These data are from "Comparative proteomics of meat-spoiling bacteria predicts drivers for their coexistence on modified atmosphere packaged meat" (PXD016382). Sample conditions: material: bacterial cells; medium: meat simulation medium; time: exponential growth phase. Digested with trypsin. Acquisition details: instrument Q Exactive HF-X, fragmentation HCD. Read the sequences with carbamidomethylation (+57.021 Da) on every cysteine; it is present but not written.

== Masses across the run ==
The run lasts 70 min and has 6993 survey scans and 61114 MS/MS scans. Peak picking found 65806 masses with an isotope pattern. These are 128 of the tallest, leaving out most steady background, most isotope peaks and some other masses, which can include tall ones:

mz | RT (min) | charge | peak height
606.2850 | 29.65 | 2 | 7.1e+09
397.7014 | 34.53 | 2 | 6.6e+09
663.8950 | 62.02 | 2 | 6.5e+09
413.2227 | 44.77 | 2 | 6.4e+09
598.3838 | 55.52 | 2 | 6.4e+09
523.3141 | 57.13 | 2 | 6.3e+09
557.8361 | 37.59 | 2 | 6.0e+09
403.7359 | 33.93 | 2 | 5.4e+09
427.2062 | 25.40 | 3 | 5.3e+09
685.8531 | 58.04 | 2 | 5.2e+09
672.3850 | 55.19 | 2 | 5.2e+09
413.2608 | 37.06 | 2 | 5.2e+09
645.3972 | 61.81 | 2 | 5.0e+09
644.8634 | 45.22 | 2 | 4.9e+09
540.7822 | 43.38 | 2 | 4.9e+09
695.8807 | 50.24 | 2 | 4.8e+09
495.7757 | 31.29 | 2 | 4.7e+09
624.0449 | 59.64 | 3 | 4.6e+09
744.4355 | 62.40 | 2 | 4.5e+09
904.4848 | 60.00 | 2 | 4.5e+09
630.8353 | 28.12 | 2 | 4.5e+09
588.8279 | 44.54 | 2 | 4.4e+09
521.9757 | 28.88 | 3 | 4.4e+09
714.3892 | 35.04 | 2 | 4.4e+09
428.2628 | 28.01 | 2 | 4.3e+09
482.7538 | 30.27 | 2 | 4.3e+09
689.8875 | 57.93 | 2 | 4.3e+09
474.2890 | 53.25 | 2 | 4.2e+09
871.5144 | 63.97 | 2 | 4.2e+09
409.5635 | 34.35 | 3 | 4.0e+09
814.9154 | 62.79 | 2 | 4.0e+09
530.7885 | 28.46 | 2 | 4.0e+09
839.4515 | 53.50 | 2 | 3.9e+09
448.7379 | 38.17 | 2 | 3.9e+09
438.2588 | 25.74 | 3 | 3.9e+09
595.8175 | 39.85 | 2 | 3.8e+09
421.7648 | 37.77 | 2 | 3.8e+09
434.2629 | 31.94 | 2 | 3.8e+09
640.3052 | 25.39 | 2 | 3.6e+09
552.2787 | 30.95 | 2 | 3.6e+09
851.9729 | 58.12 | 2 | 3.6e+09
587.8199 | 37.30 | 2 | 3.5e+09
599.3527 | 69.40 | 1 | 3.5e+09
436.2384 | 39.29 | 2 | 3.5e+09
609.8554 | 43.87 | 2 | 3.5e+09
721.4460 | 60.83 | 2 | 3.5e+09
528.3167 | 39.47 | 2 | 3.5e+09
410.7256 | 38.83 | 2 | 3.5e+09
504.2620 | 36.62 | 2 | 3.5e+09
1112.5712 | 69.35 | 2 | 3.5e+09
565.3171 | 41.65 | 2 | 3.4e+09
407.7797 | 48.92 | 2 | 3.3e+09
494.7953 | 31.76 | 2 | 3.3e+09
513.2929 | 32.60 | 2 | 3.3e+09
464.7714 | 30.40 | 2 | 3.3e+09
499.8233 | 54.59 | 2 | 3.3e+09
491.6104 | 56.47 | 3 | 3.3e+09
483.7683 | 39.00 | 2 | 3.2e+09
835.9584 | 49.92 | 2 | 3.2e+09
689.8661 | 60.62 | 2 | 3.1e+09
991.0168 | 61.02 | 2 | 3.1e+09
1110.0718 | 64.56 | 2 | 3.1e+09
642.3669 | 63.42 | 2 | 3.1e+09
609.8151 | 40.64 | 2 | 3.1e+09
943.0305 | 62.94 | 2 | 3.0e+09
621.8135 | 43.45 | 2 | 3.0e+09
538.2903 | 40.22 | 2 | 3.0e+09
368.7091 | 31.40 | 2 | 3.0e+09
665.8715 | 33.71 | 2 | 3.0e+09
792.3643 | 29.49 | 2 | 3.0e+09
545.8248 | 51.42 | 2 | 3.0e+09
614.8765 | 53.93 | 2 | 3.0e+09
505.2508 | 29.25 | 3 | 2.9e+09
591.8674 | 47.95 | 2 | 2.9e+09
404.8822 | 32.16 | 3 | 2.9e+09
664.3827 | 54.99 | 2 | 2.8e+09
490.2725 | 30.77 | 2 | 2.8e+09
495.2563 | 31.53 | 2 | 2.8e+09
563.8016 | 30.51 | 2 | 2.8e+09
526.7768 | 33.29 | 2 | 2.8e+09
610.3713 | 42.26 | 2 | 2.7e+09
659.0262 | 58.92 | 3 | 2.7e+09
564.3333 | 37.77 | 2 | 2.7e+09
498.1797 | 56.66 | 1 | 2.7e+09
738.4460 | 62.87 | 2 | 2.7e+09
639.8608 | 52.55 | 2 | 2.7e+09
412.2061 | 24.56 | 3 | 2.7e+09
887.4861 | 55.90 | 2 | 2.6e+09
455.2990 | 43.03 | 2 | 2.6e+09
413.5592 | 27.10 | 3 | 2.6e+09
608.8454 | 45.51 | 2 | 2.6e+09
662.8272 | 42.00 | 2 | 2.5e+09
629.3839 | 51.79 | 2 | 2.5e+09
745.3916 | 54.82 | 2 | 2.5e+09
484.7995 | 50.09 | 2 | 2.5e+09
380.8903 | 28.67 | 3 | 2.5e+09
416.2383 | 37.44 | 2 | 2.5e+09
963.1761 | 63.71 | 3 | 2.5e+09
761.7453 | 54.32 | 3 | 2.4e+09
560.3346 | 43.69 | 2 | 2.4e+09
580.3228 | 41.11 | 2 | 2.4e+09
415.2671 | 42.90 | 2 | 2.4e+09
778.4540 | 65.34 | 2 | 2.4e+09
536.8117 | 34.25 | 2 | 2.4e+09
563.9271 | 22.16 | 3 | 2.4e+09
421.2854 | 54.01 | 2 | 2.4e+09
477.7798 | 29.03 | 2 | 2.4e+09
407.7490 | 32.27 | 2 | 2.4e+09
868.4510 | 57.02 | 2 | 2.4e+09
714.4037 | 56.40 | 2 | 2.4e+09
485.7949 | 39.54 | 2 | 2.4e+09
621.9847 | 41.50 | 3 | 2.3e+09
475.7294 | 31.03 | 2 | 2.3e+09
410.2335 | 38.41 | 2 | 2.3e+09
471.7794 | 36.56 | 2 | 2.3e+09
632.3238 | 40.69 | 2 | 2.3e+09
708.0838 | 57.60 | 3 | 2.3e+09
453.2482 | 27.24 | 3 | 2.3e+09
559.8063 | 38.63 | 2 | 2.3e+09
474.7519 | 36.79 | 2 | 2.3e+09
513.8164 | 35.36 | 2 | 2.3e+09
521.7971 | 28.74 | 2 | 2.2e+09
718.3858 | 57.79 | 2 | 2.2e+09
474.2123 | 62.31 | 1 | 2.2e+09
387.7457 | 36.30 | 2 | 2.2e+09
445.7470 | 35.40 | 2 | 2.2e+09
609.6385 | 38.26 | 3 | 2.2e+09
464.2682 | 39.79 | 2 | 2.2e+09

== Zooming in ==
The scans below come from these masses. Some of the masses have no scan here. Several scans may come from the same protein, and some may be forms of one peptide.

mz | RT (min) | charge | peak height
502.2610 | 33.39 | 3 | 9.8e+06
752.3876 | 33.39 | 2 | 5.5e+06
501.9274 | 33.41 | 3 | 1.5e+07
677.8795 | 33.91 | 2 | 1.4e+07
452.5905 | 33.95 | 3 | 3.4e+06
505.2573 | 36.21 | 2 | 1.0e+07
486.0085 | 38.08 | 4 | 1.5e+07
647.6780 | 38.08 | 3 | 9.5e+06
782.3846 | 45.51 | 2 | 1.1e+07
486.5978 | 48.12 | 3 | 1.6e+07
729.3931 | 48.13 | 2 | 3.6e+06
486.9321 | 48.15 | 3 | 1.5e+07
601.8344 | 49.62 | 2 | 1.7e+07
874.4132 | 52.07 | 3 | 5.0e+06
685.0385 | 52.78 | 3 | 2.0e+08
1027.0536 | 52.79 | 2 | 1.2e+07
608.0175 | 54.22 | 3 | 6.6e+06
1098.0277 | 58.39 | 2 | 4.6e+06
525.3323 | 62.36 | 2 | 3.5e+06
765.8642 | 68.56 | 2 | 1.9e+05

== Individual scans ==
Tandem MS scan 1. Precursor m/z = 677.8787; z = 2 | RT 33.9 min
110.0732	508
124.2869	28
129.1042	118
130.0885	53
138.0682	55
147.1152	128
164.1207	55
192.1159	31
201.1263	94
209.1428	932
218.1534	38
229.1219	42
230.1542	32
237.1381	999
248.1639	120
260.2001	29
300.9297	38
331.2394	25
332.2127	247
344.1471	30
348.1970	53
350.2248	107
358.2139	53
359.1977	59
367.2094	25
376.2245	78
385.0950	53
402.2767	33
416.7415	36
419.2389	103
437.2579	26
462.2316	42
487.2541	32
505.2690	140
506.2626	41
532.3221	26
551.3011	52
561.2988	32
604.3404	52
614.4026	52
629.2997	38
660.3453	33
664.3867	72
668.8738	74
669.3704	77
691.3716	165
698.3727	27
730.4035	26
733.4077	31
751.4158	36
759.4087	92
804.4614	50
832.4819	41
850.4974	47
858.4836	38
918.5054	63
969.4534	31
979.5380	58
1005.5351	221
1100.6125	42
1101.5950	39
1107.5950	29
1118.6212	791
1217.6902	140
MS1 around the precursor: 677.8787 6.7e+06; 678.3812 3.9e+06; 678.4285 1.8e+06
Best match: HVLSNISVEQTK (confident)
Peak annotations: 237.1381 b2; 209.1428 a2; 1118.6212 y10; 110.0732 immonium H; 332.2127 b3-H2O; 1005.5351 y9; 691.3716 y6; 1217.6902 y11; 505.2690 y4; 147.1152 y1; 248.1639 y2; 129.1042 y1-H2O; 350.2248 b3; 201.1263 internal LS; 376.2245 y3; 669.3704 p-NH3++; 668.8738 p-H2O++; 664.3867 b6; 918.5054 y8; 359.1977 y3-NH3; 979.5380 b9; 358.2139 y3-H2O; 130.0885 y1-NH3; 551.3011 b5; 604.3404 y5; 804.4614 y7; 850.4974 b8; 1100.6125 y10-H2O; 229.1219 internal VE; 832.4819 b8-H2O; 1101.5950 y10-NH3; 751.4158 b7; 416.7415 b8-H2O++; 230.1542 y2-H2O; 487.2541 y4-H2O; 733.4077 b7-H2O; 1107.5950 b10; 437.2579 b4; 367.2094 b7-H2O++

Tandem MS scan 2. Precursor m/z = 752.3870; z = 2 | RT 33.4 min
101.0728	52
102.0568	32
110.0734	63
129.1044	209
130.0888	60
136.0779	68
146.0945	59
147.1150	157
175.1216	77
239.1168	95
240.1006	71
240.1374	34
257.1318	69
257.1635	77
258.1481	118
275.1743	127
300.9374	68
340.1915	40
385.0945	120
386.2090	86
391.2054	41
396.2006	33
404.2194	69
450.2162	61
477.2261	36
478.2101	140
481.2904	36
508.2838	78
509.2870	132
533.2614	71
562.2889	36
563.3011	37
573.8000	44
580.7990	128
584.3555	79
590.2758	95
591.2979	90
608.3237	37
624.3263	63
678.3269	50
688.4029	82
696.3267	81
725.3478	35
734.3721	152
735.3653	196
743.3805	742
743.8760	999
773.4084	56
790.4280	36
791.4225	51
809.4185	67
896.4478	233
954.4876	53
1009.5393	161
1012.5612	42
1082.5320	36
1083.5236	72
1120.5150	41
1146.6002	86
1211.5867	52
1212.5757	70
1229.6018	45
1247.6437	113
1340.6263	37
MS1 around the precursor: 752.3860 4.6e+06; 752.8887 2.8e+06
Best match: QQTHLSLYEEQK (confident)
Peak annotations: 743.8760 p-NH3++; 743.3805 p-H2O++; 896.4478 y7; 129.1044 y1-H2O; 1009.5393 y8; 147.1150 y1; 478.2101 b4-NH3; 275.1743 y2; 258.1481 y2-NH3; 1247.6437 y10; 239.1168 b2-H2O; 591.2979 b5-NH3; 386.2090 y3-H2O; 1146.6002 y9; 696.3267 y5; 257.1635 y2-H2O; 1083.5236 b9-NH3; 533.2614 y4; 240.1006 b2-NH3; 1212.5757 b10-NH3; 257.1318 b2; 404.2194 y3; 136.0779 immonium Y; 809.4185 y6; 624.3263 y10++; 110.0734 immonium H; 130.0888 y1-NH3; 954.4876 b8-NH3; 1211.5867 b10-H2O; 101.0728 a1; 791.4225 b7-NH3; 678.3269 b6-NH3; 1229.6018 b10; 573.8000 y9++; 608.3237 b5; 1340.6263 b11-NH3; 1082.5320 b9-H2O; 790.4280 b7-H2O; 477.2261 b4-H2O; 396.2006 y6-H2O++; 102.0568 immonium E

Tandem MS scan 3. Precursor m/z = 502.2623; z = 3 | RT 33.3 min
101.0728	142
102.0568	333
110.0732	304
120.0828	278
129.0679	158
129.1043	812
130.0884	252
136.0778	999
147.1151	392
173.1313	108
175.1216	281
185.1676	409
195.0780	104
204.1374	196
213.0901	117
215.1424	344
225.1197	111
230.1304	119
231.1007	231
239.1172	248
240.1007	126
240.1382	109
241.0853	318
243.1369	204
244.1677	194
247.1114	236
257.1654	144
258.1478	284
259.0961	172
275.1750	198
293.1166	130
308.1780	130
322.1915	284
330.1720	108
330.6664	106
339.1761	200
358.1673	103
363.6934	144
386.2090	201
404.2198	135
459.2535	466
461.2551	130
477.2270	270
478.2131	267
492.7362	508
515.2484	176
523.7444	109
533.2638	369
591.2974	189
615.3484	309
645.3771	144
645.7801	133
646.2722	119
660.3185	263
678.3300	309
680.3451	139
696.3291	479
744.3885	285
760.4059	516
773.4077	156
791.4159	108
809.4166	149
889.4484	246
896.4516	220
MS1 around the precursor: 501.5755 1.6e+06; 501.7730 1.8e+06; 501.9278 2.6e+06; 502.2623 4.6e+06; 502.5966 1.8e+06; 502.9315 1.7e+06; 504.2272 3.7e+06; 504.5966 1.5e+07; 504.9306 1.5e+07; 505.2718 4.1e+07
Best match: QQTHLSLYEEQK at M+1 (confident)
Peak annotations: 136.0778 immonium Y; 129.1043 y1-H2O; 696.3291 y5; 147.1151 y1; 533.2638 y4; 102.0568 immonium E; 241.0853 internal EE-H2O; 678.3300 b6-NH3; 110.0732 immonium H; 258.1478 y2-NH3; 477.2270 b4-H2O; 478.2131 b4-NH3; 130.0884 y1-NH3; 239.1172 b2-H2O; 231.1007 internal EE-CO; 896.4516 y7; 386.2090 y3-H2O; 339.1761 b6-H2O++; 275.1750 y2; 591.2974 b5-NH3; 515.2484 y4-H2O; 259.0961 internal EE; 809.4166 y6; 257.1654 y2-H2O; 101.0728 a1; 404.2198 y3; 293.1166 internal YE; 240.1007 b2-NH3; 791.4159 b7-NH3

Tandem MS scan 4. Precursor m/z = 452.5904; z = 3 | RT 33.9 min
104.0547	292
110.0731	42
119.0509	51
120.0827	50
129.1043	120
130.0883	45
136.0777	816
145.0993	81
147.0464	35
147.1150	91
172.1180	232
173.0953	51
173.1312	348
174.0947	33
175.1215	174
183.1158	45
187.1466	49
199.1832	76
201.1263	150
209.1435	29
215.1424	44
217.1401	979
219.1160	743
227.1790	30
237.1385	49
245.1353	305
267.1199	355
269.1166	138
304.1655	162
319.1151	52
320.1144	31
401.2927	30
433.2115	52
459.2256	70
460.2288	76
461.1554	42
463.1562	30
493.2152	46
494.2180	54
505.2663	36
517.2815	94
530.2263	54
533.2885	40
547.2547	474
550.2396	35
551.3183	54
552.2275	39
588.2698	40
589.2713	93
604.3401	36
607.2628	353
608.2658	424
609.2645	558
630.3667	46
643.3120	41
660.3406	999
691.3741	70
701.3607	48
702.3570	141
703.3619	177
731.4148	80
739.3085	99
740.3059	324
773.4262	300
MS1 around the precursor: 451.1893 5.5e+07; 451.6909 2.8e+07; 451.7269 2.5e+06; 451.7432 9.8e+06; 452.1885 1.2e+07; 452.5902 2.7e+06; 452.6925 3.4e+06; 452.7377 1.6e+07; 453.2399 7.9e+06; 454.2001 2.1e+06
Best match: HVLSNISVEQTK at M+1 (tentative)
Peak annotations: 129.1043 y1-H2O; 147.1150 y1; 691.3741 y6; 237.1385 b2; 130.0883 y1-NH3; 110.0731 immonium H; 533.2885 b5-H2O; 505.2663 y4; 604.3401 y5; 209.1435 a2

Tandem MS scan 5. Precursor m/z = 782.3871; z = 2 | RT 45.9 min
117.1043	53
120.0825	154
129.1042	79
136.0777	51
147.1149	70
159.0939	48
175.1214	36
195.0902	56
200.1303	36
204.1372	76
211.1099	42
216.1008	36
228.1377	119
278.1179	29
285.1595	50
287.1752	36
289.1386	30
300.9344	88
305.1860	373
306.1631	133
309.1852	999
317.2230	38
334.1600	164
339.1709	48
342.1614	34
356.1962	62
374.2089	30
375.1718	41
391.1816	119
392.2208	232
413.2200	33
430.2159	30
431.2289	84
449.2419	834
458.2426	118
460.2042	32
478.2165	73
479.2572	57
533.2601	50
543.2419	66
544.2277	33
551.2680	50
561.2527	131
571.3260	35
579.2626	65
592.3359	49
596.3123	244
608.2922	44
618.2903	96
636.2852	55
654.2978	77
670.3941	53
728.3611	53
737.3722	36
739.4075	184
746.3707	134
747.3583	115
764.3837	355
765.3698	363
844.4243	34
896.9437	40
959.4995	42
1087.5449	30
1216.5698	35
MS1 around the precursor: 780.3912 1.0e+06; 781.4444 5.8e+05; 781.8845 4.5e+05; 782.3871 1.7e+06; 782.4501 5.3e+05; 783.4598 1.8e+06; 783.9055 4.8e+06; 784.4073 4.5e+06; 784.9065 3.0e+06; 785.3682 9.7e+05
Best match: unknown

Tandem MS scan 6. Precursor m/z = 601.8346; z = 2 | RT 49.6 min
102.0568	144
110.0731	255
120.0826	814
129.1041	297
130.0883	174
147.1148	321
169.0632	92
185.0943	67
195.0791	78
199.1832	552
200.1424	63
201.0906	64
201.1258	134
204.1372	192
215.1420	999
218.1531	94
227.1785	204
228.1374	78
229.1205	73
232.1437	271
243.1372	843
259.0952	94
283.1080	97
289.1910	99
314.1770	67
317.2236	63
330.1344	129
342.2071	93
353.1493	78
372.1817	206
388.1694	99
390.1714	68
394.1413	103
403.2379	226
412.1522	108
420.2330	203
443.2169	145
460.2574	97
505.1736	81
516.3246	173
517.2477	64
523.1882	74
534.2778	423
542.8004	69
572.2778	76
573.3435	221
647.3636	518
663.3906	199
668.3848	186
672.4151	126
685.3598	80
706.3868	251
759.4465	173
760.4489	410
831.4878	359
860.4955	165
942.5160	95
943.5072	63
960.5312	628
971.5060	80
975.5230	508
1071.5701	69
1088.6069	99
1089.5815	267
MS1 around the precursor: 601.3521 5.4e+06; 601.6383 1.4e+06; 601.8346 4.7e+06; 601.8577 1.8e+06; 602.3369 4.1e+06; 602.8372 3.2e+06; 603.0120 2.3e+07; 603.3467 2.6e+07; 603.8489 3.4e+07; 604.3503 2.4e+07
Best match: IEEALLNCLK (confident)
Peak annotations: 215.1420 a2; 243.1372 b2; 960.5312 y8; 647.3636 y5; 534.2778 y4; 760.4489 y6; 831.4878 y7; 147.1148 y1; 129.1041 y1-H2O; 1089.5815 y9; 372.1817 b3; 420.2330 y3; 130.0883 y1-NH3; 443.2169 b4; 102.0568 immonium E; 330.1344 internal EEA; 388.1694 internal LNC; 942.5160 y8-H2O; 259.0952 internal EE; 228.1374 internal LN; 1071.5701 y9-H2O; 314.1770 internal EAL; 201.0906 internal EA; 517.2477 y4-NH3; 943.5072 y8-NH3; 200.1424 internal LN-CO
Probable second peptide in the scan: ILDTSVIIDGR [z=2] - 227.1785 b2; 232.1437 y2; 342.2071 b3; 460.2574 y4; 573.3435 y5; 672.4151 y6; 759.4465 y7; 860.4955 y8; 975.5230 y9; 1088.6069 y10

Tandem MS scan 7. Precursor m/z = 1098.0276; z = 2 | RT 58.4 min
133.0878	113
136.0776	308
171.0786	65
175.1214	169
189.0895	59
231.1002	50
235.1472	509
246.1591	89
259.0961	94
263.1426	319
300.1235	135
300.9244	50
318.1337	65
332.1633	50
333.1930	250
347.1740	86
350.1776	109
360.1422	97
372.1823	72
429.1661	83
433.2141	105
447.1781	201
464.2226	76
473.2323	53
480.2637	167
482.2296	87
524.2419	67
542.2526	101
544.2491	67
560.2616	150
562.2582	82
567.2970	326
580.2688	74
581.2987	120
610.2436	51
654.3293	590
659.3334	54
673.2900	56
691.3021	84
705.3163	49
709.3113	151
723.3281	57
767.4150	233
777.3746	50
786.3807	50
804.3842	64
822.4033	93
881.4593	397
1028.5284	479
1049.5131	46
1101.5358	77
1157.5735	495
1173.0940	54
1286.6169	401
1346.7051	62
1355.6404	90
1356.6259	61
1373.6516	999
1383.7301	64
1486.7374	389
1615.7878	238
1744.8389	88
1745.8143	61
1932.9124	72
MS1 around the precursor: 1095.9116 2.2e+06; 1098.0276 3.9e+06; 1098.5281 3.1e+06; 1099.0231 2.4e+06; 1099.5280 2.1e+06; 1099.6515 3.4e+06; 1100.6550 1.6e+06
Best match: YVSTEELSEEFNLSSFSAR (confident)
Peak annotations: 1373.6516 y12; 654.3293 y6; 235.1472 a2; 1157.5735 y10; 1028.5284 y9; 1286.6169 y11; 881.4593 y8; 1486.7374 y13; 567.2970 y5; 263.1426 b2; 136.0776 immonium Y; 333.1930 y3; 1615.7878 y14; 767.4150 y7; 447.1781 internal STEE; 175.1214 y1; 480.2637 y4; 709.3113 b6; 300.1235 internal STE-H2O; 350.1776 b3; 433.2141 b4-H2O; 360.1422 internal TEE; 259.0961 internal EE; 822.4033 b7; 1355.6404 y12-H2O; 246.1591 y2; 1744.8389 y15; 691.3021 b6-H2O; 562.2582 b5-H2O; 580.2688 b5; 372.1823 internal EEL; 1932.9124 y17; 171.0786 internal ST-H2O; 318.1337 internal STE; 804.3842 b7-H2O; 1356.6259 y12-NH3; 189.0895 internal ST; 473.2323 internal TEEL; 332.1633 b3-H2O; 231.1002 internal TE

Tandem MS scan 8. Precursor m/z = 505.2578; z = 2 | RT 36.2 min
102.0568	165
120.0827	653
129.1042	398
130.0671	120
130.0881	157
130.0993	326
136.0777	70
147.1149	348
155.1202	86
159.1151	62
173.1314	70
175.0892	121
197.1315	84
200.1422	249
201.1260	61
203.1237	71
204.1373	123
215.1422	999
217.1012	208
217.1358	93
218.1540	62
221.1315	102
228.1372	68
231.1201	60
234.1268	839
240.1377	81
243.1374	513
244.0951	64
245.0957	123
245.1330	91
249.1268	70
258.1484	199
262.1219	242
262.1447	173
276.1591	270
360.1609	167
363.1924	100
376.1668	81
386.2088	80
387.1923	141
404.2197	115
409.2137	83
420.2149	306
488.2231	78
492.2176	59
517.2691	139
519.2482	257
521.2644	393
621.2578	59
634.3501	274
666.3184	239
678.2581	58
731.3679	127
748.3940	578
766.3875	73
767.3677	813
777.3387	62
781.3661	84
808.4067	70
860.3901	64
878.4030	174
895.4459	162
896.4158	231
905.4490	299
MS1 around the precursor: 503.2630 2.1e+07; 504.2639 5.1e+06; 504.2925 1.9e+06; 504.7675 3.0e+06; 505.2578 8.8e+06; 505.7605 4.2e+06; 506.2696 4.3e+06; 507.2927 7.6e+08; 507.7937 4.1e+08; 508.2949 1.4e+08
Best match: NFNLTGSEK (confident)
Peak annotations: 234.1268 a2; 120.0827 immonium F; 748.3940 y7; 129.1042 y1-H2O; 521.2644 y5; 147.1149 y1; 420.2149 y4; 634.3501 y6; 276.1591 y2; 262.1219 b2; 258.1484 y2-H2O; 102.0568 immonium E; 130.0881 y1-NH3; 731.3679 y7-NH3; 245.0957 b2-NH3; 363.1924 y3; 376.1668 b3; 386.2088 internal NLTG

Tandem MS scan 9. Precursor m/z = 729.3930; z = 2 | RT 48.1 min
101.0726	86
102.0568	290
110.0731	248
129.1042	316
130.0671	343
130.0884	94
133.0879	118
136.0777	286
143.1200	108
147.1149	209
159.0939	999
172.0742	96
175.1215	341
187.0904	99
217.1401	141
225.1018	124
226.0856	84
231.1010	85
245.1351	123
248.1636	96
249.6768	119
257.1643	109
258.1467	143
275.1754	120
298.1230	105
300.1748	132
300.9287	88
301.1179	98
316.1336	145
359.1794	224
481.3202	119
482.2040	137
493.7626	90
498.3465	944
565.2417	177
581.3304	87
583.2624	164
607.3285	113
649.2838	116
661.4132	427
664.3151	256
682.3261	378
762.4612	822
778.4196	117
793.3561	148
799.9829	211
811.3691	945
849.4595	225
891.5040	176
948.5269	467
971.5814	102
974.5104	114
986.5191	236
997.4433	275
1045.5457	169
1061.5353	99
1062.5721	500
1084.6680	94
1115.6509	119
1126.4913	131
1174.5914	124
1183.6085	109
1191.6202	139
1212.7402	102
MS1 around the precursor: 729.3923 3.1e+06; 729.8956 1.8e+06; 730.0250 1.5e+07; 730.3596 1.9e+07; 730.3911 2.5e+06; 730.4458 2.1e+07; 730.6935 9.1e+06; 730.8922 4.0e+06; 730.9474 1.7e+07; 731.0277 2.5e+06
Best match: LMNLHAFNLEQK (confident)
Peak annotations: 129.1042 y1-H2O; 102.0568 immonium E; 110.0731 immonium H; 986.5191 y8; 849.4595 y7; 359.1794 b3; 147.1149 y1; 258.1467 y2-NH3; 217.1401 a2; 245.1351 b2; 275.1754 y2; 778.4196 y6; 607.3285 y10++; 257.1643 y2-H2O; 1183.6085 b10; 130.0884 y1-NH3; 493.7626 y8++; 101.0726 immonium Q
Probable second peptide in the scan: HSQETVEWENGETYPLIR [z=3] - 175.1215 y1; 225.1018 b2; 482.2040 b4; 498.3465 y4; 661.4132 y5; 682.3261 b6; 762.4612 y6; 811.3691 b7; 891.5040 y7; 948.5269 y8; 1062.5721 y9; 1126.4913 b9; 1191.6202 y10

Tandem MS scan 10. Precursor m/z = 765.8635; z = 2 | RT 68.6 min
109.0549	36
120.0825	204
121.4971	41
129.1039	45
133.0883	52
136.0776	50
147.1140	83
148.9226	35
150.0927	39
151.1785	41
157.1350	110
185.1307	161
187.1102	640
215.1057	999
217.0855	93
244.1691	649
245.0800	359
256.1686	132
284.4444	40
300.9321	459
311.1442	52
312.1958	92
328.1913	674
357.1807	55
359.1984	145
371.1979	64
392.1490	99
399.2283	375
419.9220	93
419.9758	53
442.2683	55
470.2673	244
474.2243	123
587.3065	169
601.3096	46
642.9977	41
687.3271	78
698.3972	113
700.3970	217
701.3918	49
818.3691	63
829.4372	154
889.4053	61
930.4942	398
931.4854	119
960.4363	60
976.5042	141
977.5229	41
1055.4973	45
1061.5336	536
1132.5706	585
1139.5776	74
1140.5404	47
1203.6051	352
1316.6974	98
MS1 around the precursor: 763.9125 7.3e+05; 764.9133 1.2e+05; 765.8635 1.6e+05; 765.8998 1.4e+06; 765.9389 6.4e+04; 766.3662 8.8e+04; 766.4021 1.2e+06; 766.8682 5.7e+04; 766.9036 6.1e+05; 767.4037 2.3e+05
Best match: DEFYFMYQLFK (fairly confident)
Peak annotations: 245.0800 b2; 120.0825 immonium F; 829.4372 y6; 976.5042 y7; 698.3972 y5; 392.1490 b3; 217.0855 a2; 147.1140 y1; 1139.5776 y8; 136.0776 immonium Y; 129.1039 y1-H2O
Probable second peptide in the scan: DVLAAMTELLDDPK [z=2] - 215.1057 b2; 244.1691 y2; 328.1913 b3; 359.1984 y3; 399.2283 b4; 470.2673 b5; 474.2243 y4; 587.3065 y5; 601.3096 b6; 700.3970 y6; 930.4942 y8; 1061.5336 y9; 1132.5706 y10; 1203.6051 y11; 1316.6974 y12

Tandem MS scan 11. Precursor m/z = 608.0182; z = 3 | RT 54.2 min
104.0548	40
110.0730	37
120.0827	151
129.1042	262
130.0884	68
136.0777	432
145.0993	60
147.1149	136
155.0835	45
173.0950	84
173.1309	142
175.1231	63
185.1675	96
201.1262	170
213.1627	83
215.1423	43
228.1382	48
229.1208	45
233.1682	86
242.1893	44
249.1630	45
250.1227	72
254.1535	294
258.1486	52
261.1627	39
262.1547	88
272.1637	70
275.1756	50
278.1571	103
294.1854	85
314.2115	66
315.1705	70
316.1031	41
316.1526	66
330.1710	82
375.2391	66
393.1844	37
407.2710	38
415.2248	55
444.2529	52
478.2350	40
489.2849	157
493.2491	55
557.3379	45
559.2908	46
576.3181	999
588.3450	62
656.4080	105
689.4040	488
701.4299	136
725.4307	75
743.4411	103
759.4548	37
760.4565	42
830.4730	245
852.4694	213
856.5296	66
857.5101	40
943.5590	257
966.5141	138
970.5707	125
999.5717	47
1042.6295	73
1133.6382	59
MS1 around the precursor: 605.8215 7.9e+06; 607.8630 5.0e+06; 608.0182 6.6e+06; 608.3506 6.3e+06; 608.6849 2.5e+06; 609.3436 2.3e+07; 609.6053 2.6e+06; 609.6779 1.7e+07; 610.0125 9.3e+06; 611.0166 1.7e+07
Best match: LKSDLVSLNYLSNLSR (confident)
Peak annotations: 576.3181 y5; 689.4040 y6; 136.0777 immonium Y; 852.4694 y7; 201.1262 internal SL; 489.2849 y4; 173.1309 internal SL-CO; 966.5141 y8; 970.5707 b9; 656.4080 b6; 743.4411 b7; 185.1675 internal LV-CO; 262.1547 y2; 213.1627 internal LV; 725.4307 b7-H2O; 315.1705 internal SLN; 375.2391 y3; 856.5296 b8; 316.1526 internal SDL; 175.1231 y1; 1133.6382 b10; 415.2248 internal SDLV; 444.2529 b4; 228.1382 internal LN; 559.2908 y5-NH3; 557.3379 b5; 229.1208 internal DL; 242.1893 b2; 478.2350 internal SLNY

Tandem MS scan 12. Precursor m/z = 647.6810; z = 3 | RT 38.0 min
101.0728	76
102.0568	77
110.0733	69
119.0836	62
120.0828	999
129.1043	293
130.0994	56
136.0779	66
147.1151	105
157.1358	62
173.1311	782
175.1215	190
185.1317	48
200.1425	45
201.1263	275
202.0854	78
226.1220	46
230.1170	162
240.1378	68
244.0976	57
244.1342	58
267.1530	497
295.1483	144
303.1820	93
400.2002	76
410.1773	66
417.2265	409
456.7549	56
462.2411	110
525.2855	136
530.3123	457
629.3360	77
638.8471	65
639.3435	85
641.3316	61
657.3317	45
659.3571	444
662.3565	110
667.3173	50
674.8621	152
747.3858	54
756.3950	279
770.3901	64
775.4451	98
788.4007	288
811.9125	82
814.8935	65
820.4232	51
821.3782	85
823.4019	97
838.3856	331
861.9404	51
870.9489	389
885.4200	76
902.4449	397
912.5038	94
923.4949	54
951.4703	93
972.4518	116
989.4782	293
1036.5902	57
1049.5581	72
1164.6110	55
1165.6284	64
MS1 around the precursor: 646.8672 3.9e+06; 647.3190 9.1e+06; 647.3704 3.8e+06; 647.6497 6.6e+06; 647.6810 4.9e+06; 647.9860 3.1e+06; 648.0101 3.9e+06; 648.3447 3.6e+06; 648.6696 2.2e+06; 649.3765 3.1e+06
Best match: TVTQYALDHHLSEATVR (fairly confident)
Peak annotations: 173.1311 a2; 870.9489 y15++; 756.3950 y13++; 201.1263 b2; 175.1215 y1; 674.8621 y12++; 525.2855 y9++; 662.3565 y6; 775.4451 y7; 912.5038 y8; 639.3435 y11++; 811.9125 y14-NH3++; 102.0568 immonium E; 101.0728 immonium Q; 1049.5581 y9; 110.0733 immonium H; 136.0779 immonium Y; 456.7549 y8++; 747.3858 y13-H2O++; 820.4232 y14++; 861.9404 y15-H2O++

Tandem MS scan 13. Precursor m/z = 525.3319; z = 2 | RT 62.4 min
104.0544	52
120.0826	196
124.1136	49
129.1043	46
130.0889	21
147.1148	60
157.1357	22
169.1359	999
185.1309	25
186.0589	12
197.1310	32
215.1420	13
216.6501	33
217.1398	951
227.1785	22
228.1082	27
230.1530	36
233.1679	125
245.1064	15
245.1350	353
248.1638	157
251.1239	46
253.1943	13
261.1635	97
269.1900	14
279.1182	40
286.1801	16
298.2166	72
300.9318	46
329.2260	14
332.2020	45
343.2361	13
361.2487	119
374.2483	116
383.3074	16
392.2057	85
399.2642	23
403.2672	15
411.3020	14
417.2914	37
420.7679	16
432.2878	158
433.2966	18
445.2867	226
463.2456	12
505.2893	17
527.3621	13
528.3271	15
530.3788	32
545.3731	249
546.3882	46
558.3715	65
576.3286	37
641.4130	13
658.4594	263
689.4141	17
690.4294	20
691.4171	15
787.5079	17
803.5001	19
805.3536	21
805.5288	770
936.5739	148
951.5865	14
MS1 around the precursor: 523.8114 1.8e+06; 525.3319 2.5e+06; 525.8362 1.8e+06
Best match: LMFLLAITK (confident)
Peak annotations: 217.1398 a2; 805.5288 y7; 245.1350 b2; 658.4594 y6; 545.3731 y5; 445.2867 internal FLLA; 120.0826 immonium F; 432.2878 y4; 248.1638 y2; 936.5739 y8; 233.1679 internal FL-CO; 361.2487 y3; 374.2483 internal FLL; 261.1635 internal FL; 392.2057 b3; 298.2166 internal LLA; 147.1148 y1; 104.0544 immonium M; 129.1043 y1-H2O; 251.1239 internal MF-CO; 279.1182 internal MF; 230.1530 y2-H2O; 216.6501 y4++; 197.1310 internal IT-H2O; 185.1309 internal LA; 399.2642 internal LAIT; 157.1357 internal LA-CO; 227.1785 internal LL; 130.0889 y1-NH3; 505.2893 b4; 689.4141 b6; 286.1801 internal AIT; 403.2672 y7++; 411.3020 internal LLAI; 343.2361 y3-H2O; 215.1420 internal IT; 527.3621 y5-H2O

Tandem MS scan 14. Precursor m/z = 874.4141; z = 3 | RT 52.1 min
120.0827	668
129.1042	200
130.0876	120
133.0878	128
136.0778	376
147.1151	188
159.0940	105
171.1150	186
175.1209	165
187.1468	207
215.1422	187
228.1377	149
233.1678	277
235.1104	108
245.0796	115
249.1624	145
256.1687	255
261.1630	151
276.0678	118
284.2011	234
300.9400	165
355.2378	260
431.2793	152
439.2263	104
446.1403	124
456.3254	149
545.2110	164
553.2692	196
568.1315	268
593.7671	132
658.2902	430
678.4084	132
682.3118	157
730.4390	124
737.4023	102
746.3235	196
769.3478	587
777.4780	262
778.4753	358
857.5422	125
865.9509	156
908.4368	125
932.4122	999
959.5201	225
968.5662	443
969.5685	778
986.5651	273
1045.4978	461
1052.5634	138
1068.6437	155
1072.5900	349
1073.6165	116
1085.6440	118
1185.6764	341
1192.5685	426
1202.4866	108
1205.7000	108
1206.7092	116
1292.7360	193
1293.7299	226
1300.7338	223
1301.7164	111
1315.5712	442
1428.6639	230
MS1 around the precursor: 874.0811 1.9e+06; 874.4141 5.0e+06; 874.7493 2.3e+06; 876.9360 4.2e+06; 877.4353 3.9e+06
Best match: INSNNHVEYDEIFLYSENYEK at M+1 (confident)
Peak annotations: 932.4122 y7; 120.0827 immonium F; 769.3478 y6; 1045.4978 y8; 1315.5712 b11; 658.2902 b11++; 1192.5685 y9; 136.0778 immonium Y; 1428.6639 b12; 129.1042 y1-H2O; 553.2692 y4; 147.1151 y1; 682.3118 y5; 228.1377 b2; 593.7671 b10++; 908.4368 b8; 130.0876 y1-NH3; 439.2263 y3

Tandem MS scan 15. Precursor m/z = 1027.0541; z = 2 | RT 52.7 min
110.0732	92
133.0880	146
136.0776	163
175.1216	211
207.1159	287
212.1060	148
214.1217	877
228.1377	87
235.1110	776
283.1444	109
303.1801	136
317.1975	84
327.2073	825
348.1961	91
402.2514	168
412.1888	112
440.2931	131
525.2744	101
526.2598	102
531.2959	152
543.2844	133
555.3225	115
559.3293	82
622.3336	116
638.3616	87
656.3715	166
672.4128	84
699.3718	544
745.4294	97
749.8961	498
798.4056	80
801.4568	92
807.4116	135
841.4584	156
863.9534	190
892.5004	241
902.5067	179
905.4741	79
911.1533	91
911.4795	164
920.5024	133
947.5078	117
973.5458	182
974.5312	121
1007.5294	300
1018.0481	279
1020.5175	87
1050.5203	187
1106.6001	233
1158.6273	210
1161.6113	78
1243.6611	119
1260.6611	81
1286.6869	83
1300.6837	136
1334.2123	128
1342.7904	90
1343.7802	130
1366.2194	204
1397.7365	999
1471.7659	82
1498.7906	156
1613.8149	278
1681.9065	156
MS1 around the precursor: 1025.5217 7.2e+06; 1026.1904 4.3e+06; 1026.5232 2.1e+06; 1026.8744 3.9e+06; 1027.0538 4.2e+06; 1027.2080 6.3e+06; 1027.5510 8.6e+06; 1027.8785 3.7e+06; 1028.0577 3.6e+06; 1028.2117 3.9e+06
Best match: VNIIDTPGHVDFTIEVQR (confident)
Peak annotations: 1397.7365 y12; 214.1217 b2; 327.2073 b3; 699.3718 y12++; 749.8961 y13++; 1007.5294 y8; 1018.0481 p-H2O++; 1613.8149 y14; 892.5004 y7; 1106.6001 y9; 175.1216 y1; 863.9534 y15++; 402.2514 y3; 656.3715 b6; 1498.7906 y13; 531.2959 y4; 303.1801 y2; 1300.6837 y11; 807.4116 y14++; 920.5024 y16++; 440.2931 b4; 1243.6611 y10; 947.5078 b9; 622.3336 y10++; 555.3225 b5; 745.4294 y6; 110.0732 immonium H; 228.1377 internal NI; 638.3616 b6-H2O; 798.4056 y14-H2O++; 1161.6113 b11

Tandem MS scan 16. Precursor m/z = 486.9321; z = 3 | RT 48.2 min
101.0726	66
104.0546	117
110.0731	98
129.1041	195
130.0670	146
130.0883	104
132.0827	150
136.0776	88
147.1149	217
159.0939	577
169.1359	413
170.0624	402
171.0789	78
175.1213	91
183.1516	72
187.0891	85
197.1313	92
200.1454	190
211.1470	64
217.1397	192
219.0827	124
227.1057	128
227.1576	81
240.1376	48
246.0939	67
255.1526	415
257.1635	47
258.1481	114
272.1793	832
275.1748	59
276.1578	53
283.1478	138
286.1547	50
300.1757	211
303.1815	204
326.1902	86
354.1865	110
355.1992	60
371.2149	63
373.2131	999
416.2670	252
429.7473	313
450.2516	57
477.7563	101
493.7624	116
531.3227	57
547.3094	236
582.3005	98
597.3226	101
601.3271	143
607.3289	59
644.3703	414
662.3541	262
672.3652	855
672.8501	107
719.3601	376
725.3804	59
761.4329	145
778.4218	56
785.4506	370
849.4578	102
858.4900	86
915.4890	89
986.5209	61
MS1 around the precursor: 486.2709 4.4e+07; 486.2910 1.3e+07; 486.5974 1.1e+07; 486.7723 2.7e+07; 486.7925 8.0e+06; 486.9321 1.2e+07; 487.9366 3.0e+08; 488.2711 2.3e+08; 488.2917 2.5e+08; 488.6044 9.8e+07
Best match: LMNLHAFNLEQK at M+1 (fairly confident)
Peak annotations: 662.3541 b6-H2O; 147.1149 y1; 129.1041 y1-H2O; 217.1397 a2; 104.0546 immonium M; 493.7624 y8++; 258.1481 y2-NH3; 672.8501 y11++; 130.0883 y1-NH3; 849.4578 y7; 110.0731 immonium H; 101.0726 immonium Q; 986.5209 y8; 275.1748 y2; 607.3289 y10++; 778.4218 y6; 257.1635 y2-H2O

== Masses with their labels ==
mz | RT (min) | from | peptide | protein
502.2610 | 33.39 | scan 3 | QQTHLSLYEEQK at M+1 | Mga helix-turn-helix domain-containing protein (A0A2R8A2X8)
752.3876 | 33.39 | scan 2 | QQTHLSLYEEQK | Mga helix-turn-helix domain-containing protein (A0A2R8A2X8)
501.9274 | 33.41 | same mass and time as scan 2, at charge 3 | QQTHLSLYEEQK | Mga helix-turn-helix domain-containing protein (A0A2R8A2X8)
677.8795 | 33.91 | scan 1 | HVLSNISVEQTK | Mga helix-turn-helix domain-containing protein (A0A2R8A2X8)
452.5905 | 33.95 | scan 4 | HVLSNISVEQTK at M+1 (uncertain) | Mga helix-turn-helix domain-containing protein (A0A2R8A2X8), if the peptide is right
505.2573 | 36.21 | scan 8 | NFNLTGSEK | Mga helix-turn-helix domain-containing protein (A0A2R8A2X8)
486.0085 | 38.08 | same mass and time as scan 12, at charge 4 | TVTQYALDHHLSEATVR | Mga helix-turn-helix domain-containing protein (A0A2R8A2X8)
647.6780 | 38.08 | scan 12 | TVTQYALDHHLSEATVR | Mga helix-turn-helix domain-containing protein (A0A2R8A2X8)
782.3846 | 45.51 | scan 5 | unknown | -
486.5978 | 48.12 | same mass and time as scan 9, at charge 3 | LMNLHAFNLEQK | Mga helix-turn-helix domain-containing protein (A0A2R8A2X8)
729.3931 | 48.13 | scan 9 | LMNLHAFNLEQK | Mga helix-turn-helix domain-containing protein (A0A2R8A2X8)
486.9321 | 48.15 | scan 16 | LMNLHAFNLEQK at M+1 | Mga helix-turn-helix domain-containing protein (A0A2R8A2X8)
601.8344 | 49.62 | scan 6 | IEEALLNCLK | Mga helix-turn-helix domain-containing protein (A0A2R8A2X8)
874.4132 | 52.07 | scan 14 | INSNNHVEYDEIFLYSENYEK at M+1 | Mga helix-turn-helix domain-containing protein (A0A2R8A2X8)
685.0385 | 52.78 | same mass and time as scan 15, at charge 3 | VNIIDTPGHVDFTIEVQR | fusA
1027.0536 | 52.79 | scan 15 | VNIIDTPGHVDFTIEVQR | fusA
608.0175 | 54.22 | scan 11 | LKSDLVSLNYLSNLSR | Mga helix-turn-helix domain-containing protein (A0A2R8A2X8)
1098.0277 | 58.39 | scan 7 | YVSTEELSEEFNLSSFSAR | Mga helix-turn-helix domain-containing protein (A0A2R8A2X8)
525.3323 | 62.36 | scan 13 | LMFLLAITK | Mga helix-turn-helix domain-containing protein (A0A2R8A2X8)
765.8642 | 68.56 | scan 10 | DEFYFMYQLFK | Mga helix-turn-helix domain-containing protein (A0A2R8A2X8)

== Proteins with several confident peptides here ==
- Scans 1, 2, 3, 6, 7, 8, 9, 10, 11, 12, 13, 14 and 16: 11 peptides of Mga helix-turn-helix domain-containing protein (CKN69_06380, A0A2R8A2X8). These scans cover residues 30-48, 113-129, 150-158, 211-219, 222-269, 304-315, 346-357, 367-378 and 481-490 of its 493 residues. Scan 4 may belong here too.